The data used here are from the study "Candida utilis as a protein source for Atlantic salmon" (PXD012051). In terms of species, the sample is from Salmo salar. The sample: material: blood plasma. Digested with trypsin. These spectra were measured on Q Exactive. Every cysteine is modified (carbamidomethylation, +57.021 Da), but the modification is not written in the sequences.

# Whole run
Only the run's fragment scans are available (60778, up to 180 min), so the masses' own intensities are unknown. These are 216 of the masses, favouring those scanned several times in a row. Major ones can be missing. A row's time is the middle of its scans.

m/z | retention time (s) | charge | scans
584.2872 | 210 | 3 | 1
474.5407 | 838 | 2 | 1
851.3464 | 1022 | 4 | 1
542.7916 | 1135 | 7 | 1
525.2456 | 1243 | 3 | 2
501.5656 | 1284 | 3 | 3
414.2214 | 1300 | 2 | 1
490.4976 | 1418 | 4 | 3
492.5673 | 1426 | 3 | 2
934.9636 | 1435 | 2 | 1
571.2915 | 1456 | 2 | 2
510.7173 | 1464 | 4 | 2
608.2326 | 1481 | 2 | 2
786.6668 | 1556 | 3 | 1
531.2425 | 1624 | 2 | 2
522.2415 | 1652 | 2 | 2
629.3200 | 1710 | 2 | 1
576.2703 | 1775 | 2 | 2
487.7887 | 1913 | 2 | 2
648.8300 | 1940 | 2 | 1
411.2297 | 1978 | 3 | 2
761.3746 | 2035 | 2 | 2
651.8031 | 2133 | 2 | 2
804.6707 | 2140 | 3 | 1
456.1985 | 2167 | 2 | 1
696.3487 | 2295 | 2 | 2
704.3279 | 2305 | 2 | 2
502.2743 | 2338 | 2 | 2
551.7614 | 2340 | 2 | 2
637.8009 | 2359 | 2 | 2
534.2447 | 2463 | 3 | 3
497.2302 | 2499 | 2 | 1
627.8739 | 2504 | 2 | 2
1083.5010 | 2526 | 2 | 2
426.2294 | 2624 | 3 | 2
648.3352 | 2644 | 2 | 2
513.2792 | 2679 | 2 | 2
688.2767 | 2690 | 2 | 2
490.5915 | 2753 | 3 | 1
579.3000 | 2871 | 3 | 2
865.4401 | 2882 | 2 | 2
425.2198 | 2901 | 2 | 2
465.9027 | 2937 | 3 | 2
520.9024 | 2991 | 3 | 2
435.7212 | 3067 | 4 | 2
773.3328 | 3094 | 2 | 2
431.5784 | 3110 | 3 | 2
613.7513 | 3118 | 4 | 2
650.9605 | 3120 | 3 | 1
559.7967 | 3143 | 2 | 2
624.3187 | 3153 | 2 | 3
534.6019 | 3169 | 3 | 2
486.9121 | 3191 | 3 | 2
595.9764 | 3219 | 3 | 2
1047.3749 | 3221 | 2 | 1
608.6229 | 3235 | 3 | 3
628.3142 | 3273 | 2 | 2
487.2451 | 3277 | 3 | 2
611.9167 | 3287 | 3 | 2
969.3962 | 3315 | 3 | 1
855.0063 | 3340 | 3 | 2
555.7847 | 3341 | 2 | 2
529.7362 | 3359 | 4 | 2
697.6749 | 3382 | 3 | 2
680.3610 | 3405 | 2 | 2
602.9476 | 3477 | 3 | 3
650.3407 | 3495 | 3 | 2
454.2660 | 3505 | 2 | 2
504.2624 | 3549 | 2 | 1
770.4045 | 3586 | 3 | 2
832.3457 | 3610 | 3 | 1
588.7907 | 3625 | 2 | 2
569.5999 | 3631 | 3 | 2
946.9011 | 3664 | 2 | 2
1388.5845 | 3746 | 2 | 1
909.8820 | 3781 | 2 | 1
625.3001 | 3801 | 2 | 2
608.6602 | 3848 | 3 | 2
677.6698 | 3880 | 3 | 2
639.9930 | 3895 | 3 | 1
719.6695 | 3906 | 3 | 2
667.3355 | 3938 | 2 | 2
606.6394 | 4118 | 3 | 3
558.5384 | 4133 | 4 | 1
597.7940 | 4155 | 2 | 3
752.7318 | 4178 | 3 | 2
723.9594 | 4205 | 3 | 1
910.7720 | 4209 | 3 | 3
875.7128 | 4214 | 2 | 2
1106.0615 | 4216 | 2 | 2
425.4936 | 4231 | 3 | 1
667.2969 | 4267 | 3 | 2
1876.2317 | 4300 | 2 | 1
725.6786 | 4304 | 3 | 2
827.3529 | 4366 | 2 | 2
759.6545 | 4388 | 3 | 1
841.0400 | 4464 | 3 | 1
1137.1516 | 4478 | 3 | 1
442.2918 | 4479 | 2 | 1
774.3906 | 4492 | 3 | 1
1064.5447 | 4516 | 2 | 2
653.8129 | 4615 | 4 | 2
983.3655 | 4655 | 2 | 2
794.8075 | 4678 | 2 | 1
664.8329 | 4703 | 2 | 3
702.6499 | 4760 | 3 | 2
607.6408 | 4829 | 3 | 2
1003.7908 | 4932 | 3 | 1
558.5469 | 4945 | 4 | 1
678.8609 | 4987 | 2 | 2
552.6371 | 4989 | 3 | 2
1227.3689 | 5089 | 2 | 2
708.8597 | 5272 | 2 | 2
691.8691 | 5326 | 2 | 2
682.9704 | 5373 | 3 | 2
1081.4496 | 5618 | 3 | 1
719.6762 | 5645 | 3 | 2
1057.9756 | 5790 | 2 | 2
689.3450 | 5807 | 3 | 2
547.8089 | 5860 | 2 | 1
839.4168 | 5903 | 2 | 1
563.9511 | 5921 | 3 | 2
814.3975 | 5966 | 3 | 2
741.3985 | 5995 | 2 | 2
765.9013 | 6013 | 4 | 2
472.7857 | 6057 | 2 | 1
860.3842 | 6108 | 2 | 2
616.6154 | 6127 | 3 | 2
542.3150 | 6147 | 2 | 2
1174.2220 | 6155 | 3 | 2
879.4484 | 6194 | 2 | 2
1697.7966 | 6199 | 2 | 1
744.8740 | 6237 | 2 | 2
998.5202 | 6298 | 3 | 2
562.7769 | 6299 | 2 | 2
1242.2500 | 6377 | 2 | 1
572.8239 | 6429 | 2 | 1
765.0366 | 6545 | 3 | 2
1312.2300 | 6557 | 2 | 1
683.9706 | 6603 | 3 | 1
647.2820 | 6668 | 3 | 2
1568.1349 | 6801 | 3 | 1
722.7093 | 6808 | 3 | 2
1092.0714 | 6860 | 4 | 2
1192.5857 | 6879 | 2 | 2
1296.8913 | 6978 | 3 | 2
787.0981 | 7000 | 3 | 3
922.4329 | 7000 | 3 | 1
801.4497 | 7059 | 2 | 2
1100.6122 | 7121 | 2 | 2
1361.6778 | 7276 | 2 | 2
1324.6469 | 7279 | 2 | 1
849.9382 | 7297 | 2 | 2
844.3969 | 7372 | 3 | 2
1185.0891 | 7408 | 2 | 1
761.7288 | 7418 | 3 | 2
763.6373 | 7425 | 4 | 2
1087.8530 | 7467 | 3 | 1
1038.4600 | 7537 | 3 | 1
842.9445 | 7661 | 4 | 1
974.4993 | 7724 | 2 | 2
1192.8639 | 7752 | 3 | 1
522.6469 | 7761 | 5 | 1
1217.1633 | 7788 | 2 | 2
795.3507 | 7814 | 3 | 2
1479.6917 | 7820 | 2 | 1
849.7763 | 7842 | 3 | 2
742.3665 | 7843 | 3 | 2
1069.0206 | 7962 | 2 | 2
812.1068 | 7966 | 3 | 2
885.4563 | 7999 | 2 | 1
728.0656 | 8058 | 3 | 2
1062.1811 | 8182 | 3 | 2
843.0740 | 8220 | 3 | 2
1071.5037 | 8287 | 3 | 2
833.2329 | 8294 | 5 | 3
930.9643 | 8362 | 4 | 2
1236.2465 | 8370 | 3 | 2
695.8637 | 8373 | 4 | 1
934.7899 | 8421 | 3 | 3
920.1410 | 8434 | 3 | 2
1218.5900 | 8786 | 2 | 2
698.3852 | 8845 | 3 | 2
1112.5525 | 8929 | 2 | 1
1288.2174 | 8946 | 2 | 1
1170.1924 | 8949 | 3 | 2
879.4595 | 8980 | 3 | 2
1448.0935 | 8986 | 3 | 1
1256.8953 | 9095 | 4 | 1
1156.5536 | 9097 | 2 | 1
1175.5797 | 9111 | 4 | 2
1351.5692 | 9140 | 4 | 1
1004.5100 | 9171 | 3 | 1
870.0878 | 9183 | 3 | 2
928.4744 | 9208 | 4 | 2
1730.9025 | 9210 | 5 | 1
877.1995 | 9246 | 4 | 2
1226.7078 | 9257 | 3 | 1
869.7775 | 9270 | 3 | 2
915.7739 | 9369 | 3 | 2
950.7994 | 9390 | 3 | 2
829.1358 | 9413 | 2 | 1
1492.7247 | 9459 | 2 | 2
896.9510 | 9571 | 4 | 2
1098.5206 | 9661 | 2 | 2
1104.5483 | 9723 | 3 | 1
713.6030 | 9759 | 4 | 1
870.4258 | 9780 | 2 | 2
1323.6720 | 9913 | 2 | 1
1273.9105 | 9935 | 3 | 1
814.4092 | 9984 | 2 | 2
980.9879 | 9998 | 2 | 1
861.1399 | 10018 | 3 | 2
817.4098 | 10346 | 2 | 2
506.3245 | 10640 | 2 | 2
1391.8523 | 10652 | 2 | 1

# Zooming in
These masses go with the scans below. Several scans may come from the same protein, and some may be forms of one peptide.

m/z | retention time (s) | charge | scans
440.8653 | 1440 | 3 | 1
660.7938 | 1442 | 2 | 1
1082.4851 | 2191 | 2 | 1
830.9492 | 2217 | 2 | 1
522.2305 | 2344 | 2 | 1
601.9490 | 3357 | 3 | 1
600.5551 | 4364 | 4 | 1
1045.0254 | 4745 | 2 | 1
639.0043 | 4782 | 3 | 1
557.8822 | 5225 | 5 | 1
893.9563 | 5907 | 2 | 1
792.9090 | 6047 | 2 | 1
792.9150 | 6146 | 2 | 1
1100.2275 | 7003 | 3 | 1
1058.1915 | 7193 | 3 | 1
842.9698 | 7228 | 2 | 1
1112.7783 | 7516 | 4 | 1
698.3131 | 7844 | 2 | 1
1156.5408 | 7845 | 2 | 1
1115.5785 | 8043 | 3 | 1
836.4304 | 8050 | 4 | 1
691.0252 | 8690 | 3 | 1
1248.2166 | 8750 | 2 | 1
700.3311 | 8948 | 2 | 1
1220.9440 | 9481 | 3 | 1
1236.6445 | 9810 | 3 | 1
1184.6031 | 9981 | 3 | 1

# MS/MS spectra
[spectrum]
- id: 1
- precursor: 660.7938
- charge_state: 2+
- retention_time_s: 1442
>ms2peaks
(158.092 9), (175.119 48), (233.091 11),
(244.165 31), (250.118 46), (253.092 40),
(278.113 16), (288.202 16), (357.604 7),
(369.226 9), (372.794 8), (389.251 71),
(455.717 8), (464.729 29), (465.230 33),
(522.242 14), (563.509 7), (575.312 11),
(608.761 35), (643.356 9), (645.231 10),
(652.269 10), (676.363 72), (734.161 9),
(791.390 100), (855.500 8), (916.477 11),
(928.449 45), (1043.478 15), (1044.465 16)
First choice: NYDHDTADTIR
Confidence: 99%
Runners-up: none found
Protein: C3/C5 convertase (LOC106602980, A0A1S3RH23)
Fragment matches: y1-NH3+ at 158.09, y1+ at 175.12, a2+ at 250.12, internal-DH at 253.09, b2+ at 278.11, y2+ at 288.20, y3+ at 389.25, y8++ at 464.73, y8++ iso1 at 465.23, y9++ at 522.24, y5+ at 575.31, b5+ at 645.23, y6+ at 676.36, y7+ at 791.39, y8+ at 928.45, y9+ at 1043.48

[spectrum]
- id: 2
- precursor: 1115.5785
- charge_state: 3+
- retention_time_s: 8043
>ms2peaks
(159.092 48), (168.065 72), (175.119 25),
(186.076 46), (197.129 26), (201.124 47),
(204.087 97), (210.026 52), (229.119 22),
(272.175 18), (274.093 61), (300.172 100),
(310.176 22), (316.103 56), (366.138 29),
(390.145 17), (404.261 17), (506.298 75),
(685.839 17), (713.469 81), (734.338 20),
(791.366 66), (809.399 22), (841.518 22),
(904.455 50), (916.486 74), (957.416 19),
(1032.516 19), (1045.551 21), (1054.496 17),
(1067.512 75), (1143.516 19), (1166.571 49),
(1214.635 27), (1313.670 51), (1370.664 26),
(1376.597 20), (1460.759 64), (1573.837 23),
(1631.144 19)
First choice: RDQYLDIYVFGVGNEIFDEDIQPLVTKR with an M+2 precursor
Confidence: 85%
Runners-up: none found
Protein: C3/C5 convertase (LOC106602980, A0A1S3RH23)
Fragment matches: y1+ at 175.12, y3+ at 404.26, b11++ at 685.84, y6+ at 713.47, b6+ at 791.37, y7+ at 841.52, b7+ at 904.46, b8+ at 1067.51, b9+ at 1166.57, b10+ at 1313.67, b11+ at 1370.66, y12+ at 1460.76, y13+ at 1573.84

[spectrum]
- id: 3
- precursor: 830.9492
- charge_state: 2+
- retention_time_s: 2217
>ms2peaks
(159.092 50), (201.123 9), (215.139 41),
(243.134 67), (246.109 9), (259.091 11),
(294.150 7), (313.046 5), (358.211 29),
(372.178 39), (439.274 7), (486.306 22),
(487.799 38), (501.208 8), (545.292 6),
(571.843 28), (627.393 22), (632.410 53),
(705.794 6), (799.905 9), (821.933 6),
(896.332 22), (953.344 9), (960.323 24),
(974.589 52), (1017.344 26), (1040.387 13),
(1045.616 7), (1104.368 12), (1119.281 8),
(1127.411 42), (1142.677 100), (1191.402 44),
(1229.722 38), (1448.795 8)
First choice: SGTWSPAPHIRPVQK
Confidence: 99%
Runners-up: none found
Protein: C3/C5 convertase (LOC106602980, A0A1S3RH23)
Fragment matches: immonium W at 159.09, b3+ at 246.11, y7++ at 439.27, y8++ at 487.80, b5-H2O+ at 501.21, y10++ at 571.84, y5+ at 627.39, y8+ at 974.59, y9+ at 1045.62, y10+ at 1142.68, y11+ at 1229.72

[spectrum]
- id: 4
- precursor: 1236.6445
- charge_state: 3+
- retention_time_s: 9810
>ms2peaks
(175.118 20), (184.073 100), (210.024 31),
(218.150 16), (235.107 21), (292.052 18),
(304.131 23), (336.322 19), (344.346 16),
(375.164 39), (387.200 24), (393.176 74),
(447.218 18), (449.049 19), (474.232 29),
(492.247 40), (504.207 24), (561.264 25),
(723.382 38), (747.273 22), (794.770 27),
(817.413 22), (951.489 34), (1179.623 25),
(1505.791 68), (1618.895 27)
First choice: VSSFAVSPNYEILFFASDILEVVNIIDFSGEKR with an M+2 precursor
Confidence: 55%
Runners-up: none found
Protein: C3/C5 convertase (LOC106602980, A0A1S3RH23), if the peptide is right
Fragment matches: y1+ at 175.12, internal-PNY at 375.16, internal-SSFA at 393.18, b5-H2O+ at 474.23, b5+ at 492.25, internal-PNYE at 504.21, y6+ at 723.38, y8+ at 951.49, y13+ at 1505.79, y14+ at 1618.90

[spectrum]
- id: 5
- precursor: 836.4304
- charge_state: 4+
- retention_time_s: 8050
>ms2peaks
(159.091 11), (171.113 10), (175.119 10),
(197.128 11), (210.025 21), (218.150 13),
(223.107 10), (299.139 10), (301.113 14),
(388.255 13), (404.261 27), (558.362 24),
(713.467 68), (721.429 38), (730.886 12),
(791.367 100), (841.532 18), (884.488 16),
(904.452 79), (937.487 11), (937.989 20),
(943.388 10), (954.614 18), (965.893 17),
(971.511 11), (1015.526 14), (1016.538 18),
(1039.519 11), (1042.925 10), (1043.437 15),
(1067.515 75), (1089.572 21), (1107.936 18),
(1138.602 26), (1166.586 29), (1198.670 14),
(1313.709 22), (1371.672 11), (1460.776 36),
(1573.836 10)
First choice: RDQYLDIYVFGVGNEIFDEDIQPLVTKR
Confidence: 99%
Runners-up: none found
Protein: C3/C5 convertase (LOC106602980, A0A1S3RH23)
Fragment matches: y1+ at 175.12, internal-GNE at 301.11, y3+ at 404.26, y6+ at 713.47, y12++ at 730.89, b6+ at 791.37, y7+ at 841.53, b7+ at 904.45, y16++ at 937.49, y16++ iso1 at 937.99, y8+ at 954.61, y18++ at 1015.53, a8+ at 1039.52, b8+ at 1067.52, y20++ at 1138.60, b9+ at 1166.59, y10+ at 1198.67, y11+ at 1313.71, y12+ at 1460.78

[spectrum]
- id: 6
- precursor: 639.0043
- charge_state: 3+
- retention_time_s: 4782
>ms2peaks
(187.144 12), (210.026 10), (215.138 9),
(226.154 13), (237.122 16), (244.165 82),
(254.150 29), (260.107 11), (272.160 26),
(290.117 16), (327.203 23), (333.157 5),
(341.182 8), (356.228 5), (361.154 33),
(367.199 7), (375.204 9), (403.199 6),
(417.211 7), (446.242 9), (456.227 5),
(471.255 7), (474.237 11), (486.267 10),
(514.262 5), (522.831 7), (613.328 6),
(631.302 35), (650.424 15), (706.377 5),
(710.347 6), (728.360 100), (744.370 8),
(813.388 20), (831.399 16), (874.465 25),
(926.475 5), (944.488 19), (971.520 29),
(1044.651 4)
First choice: KQVDCLSLPPATFVDPK
Confidence: 99%
Runners-up: none found
Protein: Uncharacterized protein LOC106573538 (LOC106573538, A0A1S3MLN9)
Fragment matches: y2-H2O+ at 226.15, y2+ at 244.17, y3-H2O+ at 341.18, b3+ at 356.23, internal-CLS at 361.15, internal-PPAT at 367.20, internal-PATF at 417.21, b4+ at 471.26, internal-CLSL at 474.24, y9++ at 486.27, internal-PPATF at 514.26, y6+ at 706.38, b6+ at 744.37, b7-H2O+ at 813.39, b7+ at 831.40, y8+ at 874.47, b8-H2O+ at 926.48, b8+ at 944.49, y9+ at 971.52

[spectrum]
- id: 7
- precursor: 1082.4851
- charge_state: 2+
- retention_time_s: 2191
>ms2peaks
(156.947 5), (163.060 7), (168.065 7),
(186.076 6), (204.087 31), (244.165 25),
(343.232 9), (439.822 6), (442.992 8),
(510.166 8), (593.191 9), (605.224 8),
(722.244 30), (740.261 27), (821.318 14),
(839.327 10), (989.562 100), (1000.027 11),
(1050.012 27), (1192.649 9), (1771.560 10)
First choice: unidentified

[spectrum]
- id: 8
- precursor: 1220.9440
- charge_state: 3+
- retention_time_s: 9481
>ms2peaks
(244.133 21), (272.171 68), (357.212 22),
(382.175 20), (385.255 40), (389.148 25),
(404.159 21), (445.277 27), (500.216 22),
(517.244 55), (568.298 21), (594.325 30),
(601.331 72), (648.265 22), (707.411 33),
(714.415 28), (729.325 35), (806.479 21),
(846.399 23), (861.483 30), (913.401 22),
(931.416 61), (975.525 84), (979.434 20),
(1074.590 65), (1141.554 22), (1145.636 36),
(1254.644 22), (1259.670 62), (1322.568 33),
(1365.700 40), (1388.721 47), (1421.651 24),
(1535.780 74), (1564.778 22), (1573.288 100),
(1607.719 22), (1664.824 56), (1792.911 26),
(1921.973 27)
First choice: KDLCPDTTPLLEDQIEKEFENAVNFISEIPR
Confidence: 99%
Runners-up: none found
Protein: a variant or close relative of Uncharacterized protein LOC106573538 (LOC106573538, A0A1S3MLN9)
Fragment matches: b2+ at 244.13, y2+ at 272.17, b3+ at 357.21, y3+ at 385.26, internal-DLC at 389.15, b4-NH3+ at 500.22, b4+ at 517.24, internal-PLLED at 568.30, y5+ at 601.33, y6+ at 714.42, b6+ at 729.33, y7+ at 861.48, b8-H2O+ at 913.40, b8+ at 931.42, y8+ at 975.53, y9+ at 1074.59, b10+ at 1141.55, y10+ at 1145.64, b11+ at 1254.64, y11+ at 1259.67, y23++ at 1365.70, y12+ at 1388.72, y13+ at 1535.78, y14+ at 1664.82, y15+ at 1792.91, y16+ at 1921.97

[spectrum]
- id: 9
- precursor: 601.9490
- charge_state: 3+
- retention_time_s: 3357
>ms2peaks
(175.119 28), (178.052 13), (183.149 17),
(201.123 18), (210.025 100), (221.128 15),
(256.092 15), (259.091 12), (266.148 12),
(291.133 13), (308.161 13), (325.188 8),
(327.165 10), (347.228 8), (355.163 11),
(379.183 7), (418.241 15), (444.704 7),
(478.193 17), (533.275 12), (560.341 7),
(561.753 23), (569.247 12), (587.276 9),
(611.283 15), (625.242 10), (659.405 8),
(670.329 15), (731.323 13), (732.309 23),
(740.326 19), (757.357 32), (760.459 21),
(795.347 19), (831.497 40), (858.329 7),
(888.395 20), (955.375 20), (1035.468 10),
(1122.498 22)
First choice: NPIEEVSFMSHDKDR
Confidence: 99%
Runners-up: none found
Protein: C3/C5 convertase (LOC106602980, A0A1S3RH23)
Fragment matches: y1+ at 175.12, b3-NH3+ at 308.16, b3+ at 325.19, y6++ at 379.18, y3+ at 418.24, y7++ at 444.70, y4+ at 533.28, y9++ at 561.75, y10++ at 611.28, y5+ at 670.33, y12-H2O++ at 731.32, y12++ at 740.33, y6+ at 757.36, y7+ at 888.40, y8+ at 1035.47, y9+ at 1122.50

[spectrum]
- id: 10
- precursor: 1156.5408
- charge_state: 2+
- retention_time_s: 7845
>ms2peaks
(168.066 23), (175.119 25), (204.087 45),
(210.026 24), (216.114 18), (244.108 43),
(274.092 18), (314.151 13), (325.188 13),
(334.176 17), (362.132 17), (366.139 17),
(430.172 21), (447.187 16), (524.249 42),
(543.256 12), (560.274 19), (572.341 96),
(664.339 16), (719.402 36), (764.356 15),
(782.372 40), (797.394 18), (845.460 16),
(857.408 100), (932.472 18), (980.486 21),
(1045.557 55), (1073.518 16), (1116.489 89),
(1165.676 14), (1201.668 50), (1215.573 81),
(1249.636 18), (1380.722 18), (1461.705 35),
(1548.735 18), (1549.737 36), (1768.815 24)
First choice: GWADIGYSFVVGSDGYIYEGR with an M+1 precursor
Confidence: 99%
Runners-up: none found
Protein: N-acetylmuramoyl-L-alanine amidase (LOC106564993, A0A1S3L7S4)
Fragment matches: y1+ at 175.12, a2+ at 216.11, b2+ at 244.11, internal-IGY at 334.18, b4+ at 430.17, y4+ at 524.25, b5+ at 543.26, y7+ at 857.41, y10+ at 1116.49, y11+ at 1215.57, y13+ at 1461.71, y14+ at 1548.74, y14+ iso1 at 1549.74, y16+ at 1768.82

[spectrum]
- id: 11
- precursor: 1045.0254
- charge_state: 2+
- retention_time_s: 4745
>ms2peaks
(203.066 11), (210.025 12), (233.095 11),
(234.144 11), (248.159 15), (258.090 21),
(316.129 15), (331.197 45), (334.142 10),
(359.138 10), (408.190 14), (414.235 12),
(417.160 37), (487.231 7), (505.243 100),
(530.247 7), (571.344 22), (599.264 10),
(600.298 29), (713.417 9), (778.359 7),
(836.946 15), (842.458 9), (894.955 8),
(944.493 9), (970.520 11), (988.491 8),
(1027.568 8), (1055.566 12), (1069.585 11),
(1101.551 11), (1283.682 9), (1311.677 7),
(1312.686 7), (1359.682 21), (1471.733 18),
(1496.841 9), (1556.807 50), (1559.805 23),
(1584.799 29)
First choice: SDVDISINTRPICIPCTK
Confidence: 99%
Runners-up: none found
Protein: C3/C5 convertase (LOC106602980, A0A1S3RH23)
Fragment matches: b2+ at 203.07, y2+ at 248.16, internal-PC at 258.09, internal-PCT at 359.14, y3+ at 408.19, b4+ at 417.16, y4-H2O+ at 487.23, y4+ at 505.24, b5+ at 530.25, b6-H2O+ at 599.26, y6+ at 778.36, y14++ at 836.95, y8+ at 988.49, b10+ at 1101.55, b12+ at 1311.68, b12+ iso1 at 1312.69, y11+ at 1359.68, b13+ at 1471.73, a14+ at 1556.81, y13+ at 1559.81, b14+ at 1584.80

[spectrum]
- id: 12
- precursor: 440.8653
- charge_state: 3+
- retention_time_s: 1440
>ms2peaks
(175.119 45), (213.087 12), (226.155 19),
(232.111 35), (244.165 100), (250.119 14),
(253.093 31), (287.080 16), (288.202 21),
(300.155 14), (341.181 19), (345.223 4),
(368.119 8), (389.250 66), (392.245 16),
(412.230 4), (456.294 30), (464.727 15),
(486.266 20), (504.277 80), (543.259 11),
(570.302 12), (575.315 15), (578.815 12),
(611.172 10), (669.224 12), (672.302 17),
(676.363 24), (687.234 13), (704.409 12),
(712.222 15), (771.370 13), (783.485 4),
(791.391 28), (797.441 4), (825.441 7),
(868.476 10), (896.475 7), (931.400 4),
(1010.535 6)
The same neutral mass as scan 1, at another charge and at about the same time. The peaks in common include scan 1's y1+, y2+, y3+, y5+, y6+, y7+ and y8++.
First choice: NYDHDTADTIR
Confidence: 99%
Runners-up: none found
Protein: C3/C5 convertase (LOC106602980, A0A1S3RH23)
Fragment matches: y1+ at 175.12, a2+ at 250.12, internal-DH at 253.09, y2+ at 288.20, internal-DHD at 368.12, y3+ at 389.25, y8++ at 464.73, y4-H2O+ at 486.27, y4+ at 504.28, y5+ at 575.32, y6+ at 676.36, y7+ at 791.39

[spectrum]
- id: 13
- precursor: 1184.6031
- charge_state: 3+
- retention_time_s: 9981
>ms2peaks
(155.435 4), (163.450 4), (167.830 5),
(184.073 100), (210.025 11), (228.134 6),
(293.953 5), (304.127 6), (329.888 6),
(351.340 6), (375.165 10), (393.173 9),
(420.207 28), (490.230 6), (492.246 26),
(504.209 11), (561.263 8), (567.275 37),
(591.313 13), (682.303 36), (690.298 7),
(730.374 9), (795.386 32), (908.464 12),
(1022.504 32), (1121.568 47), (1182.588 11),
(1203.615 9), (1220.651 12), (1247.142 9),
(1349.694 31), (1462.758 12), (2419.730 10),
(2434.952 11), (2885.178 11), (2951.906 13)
First choice: VSSFAVSPN(deam)YEILFFASDILEVVNIIDFSGEK with an M+1 precursor
Confidence: 50%
Runners-up: VSSFAVSPNYEILFFASDILEVVNIIDFSGEK with an M+2 precursor (prob. 35%)
Protein: C3/C5 convertase (LOC106602980, A0A1S3RH23)
Fragment matches for the first candidate: internal-NI at 228.13, internal-SSFA at 393.17, y4+ at 420.21, b5+ at 492.25, y5+ at 567.28, b6+ at 591.31, y6+ at 682.30, y7+ at 795.39, y8+ at 908.46, y9+ at 1022.50, y10+ at 1121.57, y11-NH3+ at 1203.62, y11+ at 1220.65, y12+ at 1349.69, y13+ at 1462.76

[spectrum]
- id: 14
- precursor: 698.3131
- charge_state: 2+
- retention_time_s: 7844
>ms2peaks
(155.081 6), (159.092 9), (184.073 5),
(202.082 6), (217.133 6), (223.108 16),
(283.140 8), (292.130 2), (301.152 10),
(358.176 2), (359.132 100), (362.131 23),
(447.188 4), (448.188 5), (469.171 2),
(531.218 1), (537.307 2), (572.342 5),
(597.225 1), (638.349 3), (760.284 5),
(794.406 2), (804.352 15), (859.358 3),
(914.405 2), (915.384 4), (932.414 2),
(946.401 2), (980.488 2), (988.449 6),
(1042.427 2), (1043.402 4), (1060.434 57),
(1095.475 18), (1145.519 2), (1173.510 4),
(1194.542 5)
First choice: NSVYQPFSDIFG with a sodium ion in place of a proton (+21.982 Da) (unlocalised)
Confidence: 90%
Runners-up: none found
Protein: Uncharacterized protein LOC106573538 (LOC106573538, A0A1S3MLN9)
Fragment matches: b2-H2O+ at 184.07, b2+ at 202.08, y2+ at 223.11, b3-H2O+ at 283.14, internal-YQ at 292.13, b3+ at 301.15, b4-NH3+ at 447.19, internal-PFSD(na) at 469.17, y7+ at 804.35, y8-H2O+ at 914.41, y8-NH3+ at 915.38, y8+ at 932.41, b9-H2O+ at 1042.43, b9-NH3+ at 1043.40, b9+ at 1060.43, y9+ at 1095.48, a10+ at 1145.52, b10+ at 1173.51, y10+ at 1194.54

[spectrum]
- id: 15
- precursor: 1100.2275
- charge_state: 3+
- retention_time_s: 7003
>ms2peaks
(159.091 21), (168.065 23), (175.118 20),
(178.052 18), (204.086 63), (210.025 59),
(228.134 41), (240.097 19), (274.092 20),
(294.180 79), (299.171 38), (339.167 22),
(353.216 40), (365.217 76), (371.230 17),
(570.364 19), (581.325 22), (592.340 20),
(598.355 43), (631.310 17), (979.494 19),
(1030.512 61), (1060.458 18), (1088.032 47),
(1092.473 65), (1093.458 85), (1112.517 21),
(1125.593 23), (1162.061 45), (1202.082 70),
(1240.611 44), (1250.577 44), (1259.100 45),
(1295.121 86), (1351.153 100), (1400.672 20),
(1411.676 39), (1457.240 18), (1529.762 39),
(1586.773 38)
First choice: KLEQVLADLDDFSYGERENVGTNLNLAFK
Confidence: 90%
Runners-up: none found
Protein: C3/C5 convertase (LOC106602980, A0A1S3RH23)
Fragment matches: y2+ at 294.18, internal-NLA at 299.17, y6++ at 353.22, y3+ at 365.22, b3+ at 371.23, b5-NH3+ at 581.33, y5+ at 592.34, b5+ at 598.36, b10+ at 1125.59, b22++ at 1240.61, y22-NH3++ at 1250.58, y22++ at 1259.10, y24++ at 1351.15, y25++ at 1400.67

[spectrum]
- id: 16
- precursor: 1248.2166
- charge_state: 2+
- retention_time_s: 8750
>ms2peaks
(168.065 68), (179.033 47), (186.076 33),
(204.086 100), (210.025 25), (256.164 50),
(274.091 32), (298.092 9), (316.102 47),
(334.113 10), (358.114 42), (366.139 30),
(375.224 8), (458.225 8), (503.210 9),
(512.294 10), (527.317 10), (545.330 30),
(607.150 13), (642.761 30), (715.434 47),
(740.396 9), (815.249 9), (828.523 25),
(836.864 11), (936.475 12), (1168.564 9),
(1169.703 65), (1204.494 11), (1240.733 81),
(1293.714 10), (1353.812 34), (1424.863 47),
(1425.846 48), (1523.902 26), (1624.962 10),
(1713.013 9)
First choice: GVVLTQDGTTVAIAPMLLGIEVGLK
Confidence: 90%
Runners-up: none found
Protein: N-acetylmuramoyl-L-alanine amidase (LOC106564993, A0A1S3L7S4)
Fragment matches: b3+ at 256.16, internal-LTQD at 458.23, y5-H2O+ at 527.32, y5+ at 545.33, y7+ at 715.43, y8+ at 828.52, y11+ at 1169.70, y12+ at 1240.73, y13+ at 1353.81, y14+ at 1424.86, y15+ at 1523.90, y16+ at 1624.96

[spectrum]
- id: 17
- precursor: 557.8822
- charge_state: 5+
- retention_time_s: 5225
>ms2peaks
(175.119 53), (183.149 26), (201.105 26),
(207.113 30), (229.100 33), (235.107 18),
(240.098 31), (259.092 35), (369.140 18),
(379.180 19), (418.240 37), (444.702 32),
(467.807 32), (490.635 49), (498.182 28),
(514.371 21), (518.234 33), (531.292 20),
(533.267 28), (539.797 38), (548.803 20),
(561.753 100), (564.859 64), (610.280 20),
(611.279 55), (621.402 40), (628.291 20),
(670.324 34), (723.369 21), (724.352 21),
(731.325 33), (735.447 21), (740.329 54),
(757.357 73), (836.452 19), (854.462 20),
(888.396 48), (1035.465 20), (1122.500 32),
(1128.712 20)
Compared with scan 9, this peptide measures about 981.55 Da heavier. The peaks in common include that scan's y6+, y6++, y7+, y7++, y8+, y9+, y9++ and y12++.
First choice: QQEELLLKNPIEEVSFMSHDKDR
Confidence: 99%
Runners-up: none found
Protein: C3/C5 convertase (LOC106602980, A0A1S3RH23)
Fragment matches: y1+ at 175.12, internal-SF-CO at 207.11, internal-SF at 235.11, b2-NH3+ at 240.10, internal-EE at 259.09, b3-NH3+ at 369.14, y6++ at 379.18, y3+ at 418.24, y7++ at 444.70, b4-NH3+ at 498.18, y8++ at 518.23, y4+ at 533.27, b9-H2O++ at 539.80, b9++ at 548.80, y9++ at 561.75, b5-H2O+ at 610.28, b5+ at 628.29, y5+ at 670.32, b6-H2O+ at 723.37, b6-NH3+ at 724.35, y12-H2O++ at 731.33, y12++ at 740.33, y6+ at 757.36, b7-H2O+ at 836.45, b7+ at 854.46, y7+ at 888.40, y8+ at 1035.47, y9+ at 1122.50

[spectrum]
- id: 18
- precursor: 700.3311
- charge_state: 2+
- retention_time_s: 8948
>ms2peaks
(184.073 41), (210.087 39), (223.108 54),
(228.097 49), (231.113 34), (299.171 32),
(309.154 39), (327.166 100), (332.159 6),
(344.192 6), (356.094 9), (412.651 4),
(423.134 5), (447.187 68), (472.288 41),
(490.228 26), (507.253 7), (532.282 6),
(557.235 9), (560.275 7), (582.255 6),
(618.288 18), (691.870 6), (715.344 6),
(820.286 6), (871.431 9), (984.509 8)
First choice: (+26)-NSVYQPFSDIFG
Confidence: 90%
Runners-up: none found
Protein: Uncharacterized protein LOC106573538 (LOC106573538, A0A1S3MLN9)
Fragment matches: b2-H2O+ at 210.09, y2+ at 223.11, b2+ at 228.10, a3+ at 299.17, b3-H2O+ at 309.15, b3+ at 327.17, internal-PFS at 332.16, internal-PFSD at 447.19, b4+ at 490.23, b5+ at 618.29, b6+ at 715.34

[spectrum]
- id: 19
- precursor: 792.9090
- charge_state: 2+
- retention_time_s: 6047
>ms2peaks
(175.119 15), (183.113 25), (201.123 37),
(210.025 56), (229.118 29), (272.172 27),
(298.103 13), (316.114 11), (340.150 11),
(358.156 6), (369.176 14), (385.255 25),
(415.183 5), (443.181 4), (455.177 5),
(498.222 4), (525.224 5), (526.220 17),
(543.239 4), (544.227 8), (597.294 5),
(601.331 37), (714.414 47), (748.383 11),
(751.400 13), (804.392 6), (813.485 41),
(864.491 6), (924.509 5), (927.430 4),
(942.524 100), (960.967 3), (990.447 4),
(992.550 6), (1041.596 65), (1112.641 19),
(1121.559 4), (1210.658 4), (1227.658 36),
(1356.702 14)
First choice: EVEN(deam)AVEVISEIPR
Confidence: 99%
Runners-up: none found
Protein: Uncharacterized protein LOC106573538 (LOC106573538, A0A1S3MLN9)
Fragment matches: y1+ at 175.12, a2+ at 201.12, b2+ at 229.12, y2+ at 272.17, internal-EN(deam)A-H2O at 298.10, internal-EN(deam)A at 316.11, b3-H2O+ at 340.15, b3+ at 358.16, y3+ at 385.26, internal-VEN(deam)A at 415.18, b4-H2O+ at 455.18, b5-H2O+ at 526.22, b5+ at 544.23, y5+ at 601.33, y6+ at 714.41, y7+ at 813.49, y8-H2O+ at 924.51, y8+ at 942.52, y9+ at 1041.60, y10+ at 1112.64, y11+ at 1227.66, y12+ at 1356.70

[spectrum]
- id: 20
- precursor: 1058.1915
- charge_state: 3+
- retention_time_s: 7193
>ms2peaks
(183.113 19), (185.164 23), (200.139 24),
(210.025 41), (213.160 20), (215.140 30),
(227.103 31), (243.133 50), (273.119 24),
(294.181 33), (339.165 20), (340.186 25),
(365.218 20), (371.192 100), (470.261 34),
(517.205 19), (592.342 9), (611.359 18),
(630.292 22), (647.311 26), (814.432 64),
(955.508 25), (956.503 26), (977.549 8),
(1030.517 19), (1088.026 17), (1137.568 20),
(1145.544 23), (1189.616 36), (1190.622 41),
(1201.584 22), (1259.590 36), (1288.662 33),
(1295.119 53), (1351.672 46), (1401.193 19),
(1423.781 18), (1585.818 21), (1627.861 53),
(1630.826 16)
First choice: LEQVLADLDDFSYGEREN(deam)VGTNLNLAFK with an M+1 precursor
Confidence: 85%
Runners-up: none found
Protein: C3/C5 convertase (LOC106602980, A0A1S3RH23)
Fragment matches: y3++ at 183.11, internal-VL-CO at 185.16, internal-VL at 213.16, a2+ at 215.14, b2+ at 243.13, internal-GTN at 273.12, y2+ at 294.18, y3+ at 365.22, b3+ at 371.19, b4+ at 470.26, y5+ at 592.34, y9+ at 977.55, y18++ at 1030.52, y19++ at 1088.03, y20++ at 1145.54, b11+ at 1259.59, y23++ at 1295.12, y24++ at 1351.67, y25++ at 1401.19

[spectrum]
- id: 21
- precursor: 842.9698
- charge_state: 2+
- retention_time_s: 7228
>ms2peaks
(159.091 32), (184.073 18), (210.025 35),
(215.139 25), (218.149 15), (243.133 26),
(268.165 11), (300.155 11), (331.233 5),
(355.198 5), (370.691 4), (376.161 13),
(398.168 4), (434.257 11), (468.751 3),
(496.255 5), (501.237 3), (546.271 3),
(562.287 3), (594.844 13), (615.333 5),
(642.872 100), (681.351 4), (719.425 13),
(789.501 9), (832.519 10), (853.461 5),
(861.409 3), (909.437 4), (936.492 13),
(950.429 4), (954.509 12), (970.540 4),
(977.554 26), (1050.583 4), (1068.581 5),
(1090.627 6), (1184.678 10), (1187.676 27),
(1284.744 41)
First choice: LEGTPPLGMFPLTLAK
Confidence: 99%
Runners-up: none found
Protein: N-acetylmuramoyl-L-alanine amidase (LOC106564993, A0A1S3L7S4)
Fragment matches: a2+ at 215.14, y2+ at 218.15, b2+ at 243.13, internal-PLG at 268.17, b3+ at 300.16, y3+ at 331.23, internal-PPLGM at 496.26, internal-PLGMF at 546.27, y12++ at 642.87, y9+ at 977.55, y10+ at 1090.63, y11+ at 1187.68, y12+ at 1284.74

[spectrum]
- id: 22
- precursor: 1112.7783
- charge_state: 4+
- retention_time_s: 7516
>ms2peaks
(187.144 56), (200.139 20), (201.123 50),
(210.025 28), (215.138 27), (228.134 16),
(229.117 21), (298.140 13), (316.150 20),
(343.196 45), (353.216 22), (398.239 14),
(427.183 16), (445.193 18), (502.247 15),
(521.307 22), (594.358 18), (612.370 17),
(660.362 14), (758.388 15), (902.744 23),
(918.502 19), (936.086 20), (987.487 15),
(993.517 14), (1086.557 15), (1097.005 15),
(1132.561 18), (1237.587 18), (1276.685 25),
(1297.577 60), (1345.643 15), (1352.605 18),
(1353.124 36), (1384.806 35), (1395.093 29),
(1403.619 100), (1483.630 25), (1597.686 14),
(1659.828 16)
First choice: TIQVGLISWGTVNLCPDGN(deam)NDVQQESDDDSRDFHINLFK
Confidence: 45%
Runners-up: TIQVGLISWGTVNLCPDGNN(deam)DVQQESDDDSRDFHINLFK (prob. 35%)
Protein: C3/C5 convertase (LOC106602980, A0A1S3RH23), if the peptide is right
Fragment matches for the first candidate: a2+ at 187.14, internal-QV-CO at 200.14, internal-IS at 201.12, b2+ at 215.14, internal-QV at 228.13, b3+ at 343.20, internal-IQVG at 398.24, y4+ at 521.31, b6-H2O+ at 594.36, b6+ at 612.37, y7+ at 918.50, y24+++ at 936.09, y18++ at 1097.01, y10+ at 1276.69, y22++ at 1297.58, y24-NH3++ at 1395.09, y24++ at 1403.62, y25++ at 1483.63

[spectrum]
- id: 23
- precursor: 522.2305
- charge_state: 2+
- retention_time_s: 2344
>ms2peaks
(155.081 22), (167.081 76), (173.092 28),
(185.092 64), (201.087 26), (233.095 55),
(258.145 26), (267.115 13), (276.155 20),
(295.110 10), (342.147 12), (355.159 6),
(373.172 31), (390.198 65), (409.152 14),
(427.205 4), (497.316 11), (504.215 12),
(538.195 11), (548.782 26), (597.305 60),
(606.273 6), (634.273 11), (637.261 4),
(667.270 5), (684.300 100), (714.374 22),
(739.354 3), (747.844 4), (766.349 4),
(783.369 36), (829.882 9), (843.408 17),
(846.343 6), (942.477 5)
First choice: EMVYMNEK
Confidence: 95%
Runners-up: none found
Protein: C3/C5 convertase (LOC106602980, A0A1S3RH23)
Fragment matches: a2+ at 233.10, y2-H2O+ at 258.15, internal-YM-CO at 267.12, y2+ at 276.16, internal-YM at 295.11, b3-H2O+ at 342.15, y3-NH3+ at 373.17, y3+ at 390.20, internal-YMN at 409.15, y4-NH3+ at 504.22, internal-YMNE at 538.20, y5-NH3+ at 667.27, y5+ at 684.30, y6-NH3+ at 766.35, y6+ at 783.37
Looks chimeric with: AEGLPPGVEGCPRPK, 3+, precursor 521.94. Ions: b2+ at 201.09, y4+ at 497.32, y6+ at 714.37, y7+ at 843.41, y8+ at 942.48

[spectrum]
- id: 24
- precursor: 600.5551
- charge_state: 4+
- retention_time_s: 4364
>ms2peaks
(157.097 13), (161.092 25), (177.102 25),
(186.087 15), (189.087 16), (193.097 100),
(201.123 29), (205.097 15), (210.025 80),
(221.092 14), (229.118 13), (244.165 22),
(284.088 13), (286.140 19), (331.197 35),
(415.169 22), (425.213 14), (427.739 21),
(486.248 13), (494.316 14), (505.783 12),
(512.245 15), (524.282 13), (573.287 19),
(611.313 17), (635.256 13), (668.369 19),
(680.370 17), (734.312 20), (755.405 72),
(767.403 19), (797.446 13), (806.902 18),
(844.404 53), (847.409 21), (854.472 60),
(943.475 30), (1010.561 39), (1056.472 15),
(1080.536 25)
First choice: GYYNHVLEGQDLGVVSSHISPK
Confidence: 90%
Runners-up: none found
Protein: N-acetylmuramoyl-L-alanine amidase (LOC106564993, A0A1S3L7S4)
Fragment matches: y3-H2O++ at 157.10, internal-GQ at 186.09, a2+ at 193.10, internal-IS at 201.12, b2+ at 221.09, internal-DL at 229.12, y2+ at 244.17, internal-DLG at 286.14, y3+ at 331.20, internal-YNH at 415.17, internal-SSHI at 425.21, y8++ at 427.74, y10++ at 505.78, b5+ at 635.26, y6+ at 668.37, y7+ at 755.41, b7+ at 847.41, y8+ at 854.47, y10+ at 1010.56

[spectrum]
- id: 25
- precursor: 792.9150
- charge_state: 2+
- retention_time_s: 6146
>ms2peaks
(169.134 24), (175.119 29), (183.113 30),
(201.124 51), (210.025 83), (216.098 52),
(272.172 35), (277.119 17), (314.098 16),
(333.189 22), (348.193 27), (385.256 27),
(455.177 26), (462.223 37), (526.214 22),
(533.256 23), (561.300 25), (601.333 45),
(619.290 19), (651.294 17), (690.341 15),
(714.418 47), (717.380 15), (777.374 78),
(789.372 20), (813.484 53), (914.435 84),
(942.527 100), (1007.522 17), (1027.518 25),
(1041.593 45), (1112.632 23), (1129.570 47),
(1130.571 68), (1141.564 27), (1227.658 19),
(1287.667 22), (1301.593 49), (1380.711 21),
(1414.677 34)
Same precursor as scan 19, but 2 min later. Shared peaks include scan 19's y3+, y5+, y6+, y7+, y8+, y9+, y10+ and y11+.
First choice: EVEN(deam)AVEVISEIPR
Confidence: 85%
Runners-up: none found
Protein: Uncharacterized protein LOC106573538 (LOC106573538, A0A1S3MLN9)
Fragment matches: y1+ at 175.12, a2+ at 201.12, y2+ at 272.17, y3+ at 385.26, b4-H2O+ at 455.18, b5-H2O+ at 526.21, y5+ at 601.33, y6+ at 714.42, y7+ at 813.48, y8+ at 942.53, y9+ at 1041.59, y10+ at 1112.63, y11+ at 1227.66

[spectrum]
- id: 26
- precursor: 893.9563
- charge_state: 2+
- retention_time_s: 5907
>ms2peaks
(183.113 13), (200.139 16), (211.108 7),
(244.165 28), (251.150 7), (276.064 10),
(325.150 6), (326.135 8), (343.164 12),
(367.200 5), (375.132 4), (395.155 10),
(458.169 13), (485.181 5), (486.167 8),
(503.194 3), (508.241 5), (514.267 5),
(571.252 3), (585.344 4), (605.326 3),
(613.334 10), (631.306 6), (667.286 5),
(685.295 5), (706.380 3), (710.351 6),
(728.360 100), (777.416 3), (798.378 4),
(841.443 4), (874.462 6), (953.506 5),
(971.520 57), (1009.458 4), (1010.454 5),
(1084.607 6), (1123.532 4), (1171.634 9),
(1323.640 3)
Compared with scan 6, the neutral mass is about 128.09 Da lighter. Shared peaks include scan 6's y2+, y6+, y8+ and y9+. Shifted by that mass: scan 6's b4+ to 343.16 (b3+ here).
First choice: QVDCLSLPPATFVDPK
Confidence: 99%
Runners-up: none found
Protein: Uncharacterized protein LOC106573538 (LOC106573538, A0A1S3MLN9)
Fragment matches: a2+ at 200.14, b2-NH3+ at 211.11, y2+ at 244.17, internal-DC at 276.06, b3-H2O+ at 325.15, b3-NH3+ at 326.14, b3+ at 343.16, internal-PPAT at 367.20, internal-VDC at 375.13, b4-H2O+ at 485.18, b4-NH3+ at 486.17, b4+ at 503.19, internal-PPATF at 514.27, y5+ at 605.33, internal-PPATFV at 613.33, internal-PATFVD at 631.31, b6-H2O+ at 685.30, y6+ at 706.38, y7+ at 777.42, b7-H2O+ at 798.38, y8+ at 874.46, y9-H2O+ at 953.51, y9+ at 971.52, y10+ at 1084.61, y11+ at 1171.63

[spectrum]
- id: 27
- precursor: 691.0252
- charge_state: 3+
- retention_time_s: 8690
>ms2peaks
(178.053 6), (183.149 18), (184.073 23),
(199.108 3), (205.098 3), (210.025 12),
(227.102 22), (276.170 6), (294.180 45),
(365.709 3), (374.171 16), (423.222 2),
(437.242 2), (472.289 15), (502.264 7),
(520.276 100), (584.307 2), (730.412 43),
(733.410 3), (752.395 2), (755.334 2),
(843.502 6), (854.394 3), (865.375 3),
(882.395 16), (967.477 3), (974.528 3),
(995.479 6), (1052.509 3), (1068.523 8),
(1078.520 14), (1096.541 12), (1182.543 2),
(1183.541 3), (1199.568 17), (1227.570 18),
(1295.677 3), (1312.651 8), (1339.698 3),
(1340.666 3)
First choice: not identified

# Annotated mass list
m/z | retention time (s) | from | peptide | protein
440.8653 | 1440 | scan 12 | NYDHDTADTIR | C3/C5 convertase (A0A1S3RH23)
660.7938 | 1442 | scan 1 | NYDHDTADTIR | C3/C5 convertase (A0A1S3RH23)
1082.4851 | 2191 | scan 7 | unassigned | -
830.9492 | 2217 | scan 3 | SGTWSPAPHIRPVQK | C3/C5 convertase (A0A1S3RH23)
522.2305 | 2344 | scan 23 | EMVYMNEK | C3/C5 convertase (A0A1S3RH23)
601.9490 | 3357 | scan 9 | NPIEEVSFMSHDKDR | C3/C5 convertase (A0A1S3RH23)
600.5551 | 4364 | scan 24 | GYYNHVLEGQDLGVVSSHISPK | N-acetylmuramoyl-L-alanine amidase (A0A1S3L7S4)
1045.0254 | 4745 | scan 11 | SDVDISINTRPICIPCTK | C3/C5 convertase (A0A1S3RH23)
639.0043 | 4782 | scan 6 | KQVDCLSLPPATFVDPK | Uncharacterized protein LOC106573538 (A0A1S3MLN9)
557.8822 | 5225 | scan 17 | QQEELLLKNPIEEVSFMSHDKDR | C3/C5 convertase (A0A1S3RH23)
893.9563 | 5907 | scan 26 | QVDCLSLPPATFVDPK | Uncharacterized protein LOC106573538 (A0A1S3MLN9)
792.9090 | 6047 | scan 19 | EVEN(deam)AVEVISEIPR | Uncharacterized protein LOC106573538 (A0A1S3MLN9)
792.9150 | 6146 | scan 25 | EVEN(deam)AVEVISEIPR | Uncharacterized protein LOC106573538 (A0A1S3MLN9)
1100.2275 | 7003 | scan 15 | KLEQVLADLDDFSYGERENVGTNLNLAFK | C3/C5 convertase (A0A1S3RH23)
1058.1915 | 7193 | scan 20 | LEQVLADLDDFSYGEREN(deam)VGTNLNLAFK with an M+1 precursor | C3/C5 convertase (A0A1S3RH23)
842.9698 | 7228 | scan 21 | LEGTPPLGMFPLTLAK | N-acetylmuramoyl-L-alanine amidase (A0A1S3L7S4)
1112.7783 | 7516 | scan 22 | TIQVGLISWGTVNLCPDGN(deam)NDVQQESDDDSRDFHINLFK (only a guess) | C3/C5 convertase (A0A1S3RH23), if the peptide is right
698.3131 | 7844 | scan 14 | NSVYQPFSDIFG with a sodium ion in place of a proton (+21.982 Da); the site is not settled | Uncharacterized protein LOC106573538 (A0A1S3MLN9)
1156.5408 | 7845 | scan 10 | GWADIGYSFVVGSDGYIYEGR with an M+1 precursor | N-acetylmuramoyl-L-alanine amidase (A0A1S3L7S4)
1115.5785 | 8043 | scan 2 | RDQYLDIYVFGVGNEIFDEDIQPLVTKR with an M+2 precursor | C3/C5 convertase (A0A1S3RH23)
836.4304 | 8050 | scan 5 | RDQYLDIYVFGVGNEIFDEDIQPLVTKR | C3/C5 convertase (A0A1S3RH23)
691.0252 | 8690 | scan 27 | unassigned | -
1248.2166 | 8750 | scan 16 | GVVLTQDGTTVAIAPMLLGIEVGLK | N-acetylmuramoyl-L-alanine amidase (A0A1S3L7S4)
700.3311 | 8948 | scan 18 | (+26)-NSVYQPFSDIFG | Uncharacterized protein LOC106573538 (A0A1S3MLN9)
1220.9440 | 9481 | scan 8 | KDLCPDTTPLLEDQIEKEFENAVNFISEIPR | a variant or close relative of Uncharacterized protein LOC106573538 (A0A1S3MLN9)
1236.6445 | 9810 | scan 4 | VSSFAVSPNYEILFFASDILEVVNIIDFSGEKR with an M+2 precursor (uncertain) | C3/C5 convertase (A0A1S3RH23), if the peptide is right
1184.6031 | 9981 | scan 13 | VSSFAVSPN(deam)YEILFFASDILEVVNIIDFSGEK with an M+1 precursor (uncertain) | C3/C5 convertase (A0A1S3RH23)

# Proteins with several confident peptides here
- Scans 1, 2, 3, 5, 9, 11, 12, 13, 15, 17, 20 and 23: 10 peptides of C3/C5 convertase (LOC106602980, A0A1S3RH23). These scans cover residues 75-89, 292-323, 326-354, 401-408, 411-438, 475-485, 578-595 and 612-634 of its 772 residues. Scans 4 and 22 may belong here too.
- Scans 6, 8, 14, 18, 19, 25 and 26: 5 peptides of Uncharacterized protein LOC106573538 (LOC106573538, A0A1S3MLN9) or of its close relatives.
- Scans 10, 16, 21 and 24: 4 peptides of N-acetylmuramoyl-L-alanine amidase (LOC106564993, A0A1S3L7S4). These scans cover residues 107-131, 134-149, 227-248 and 368-388 of its 482 residues.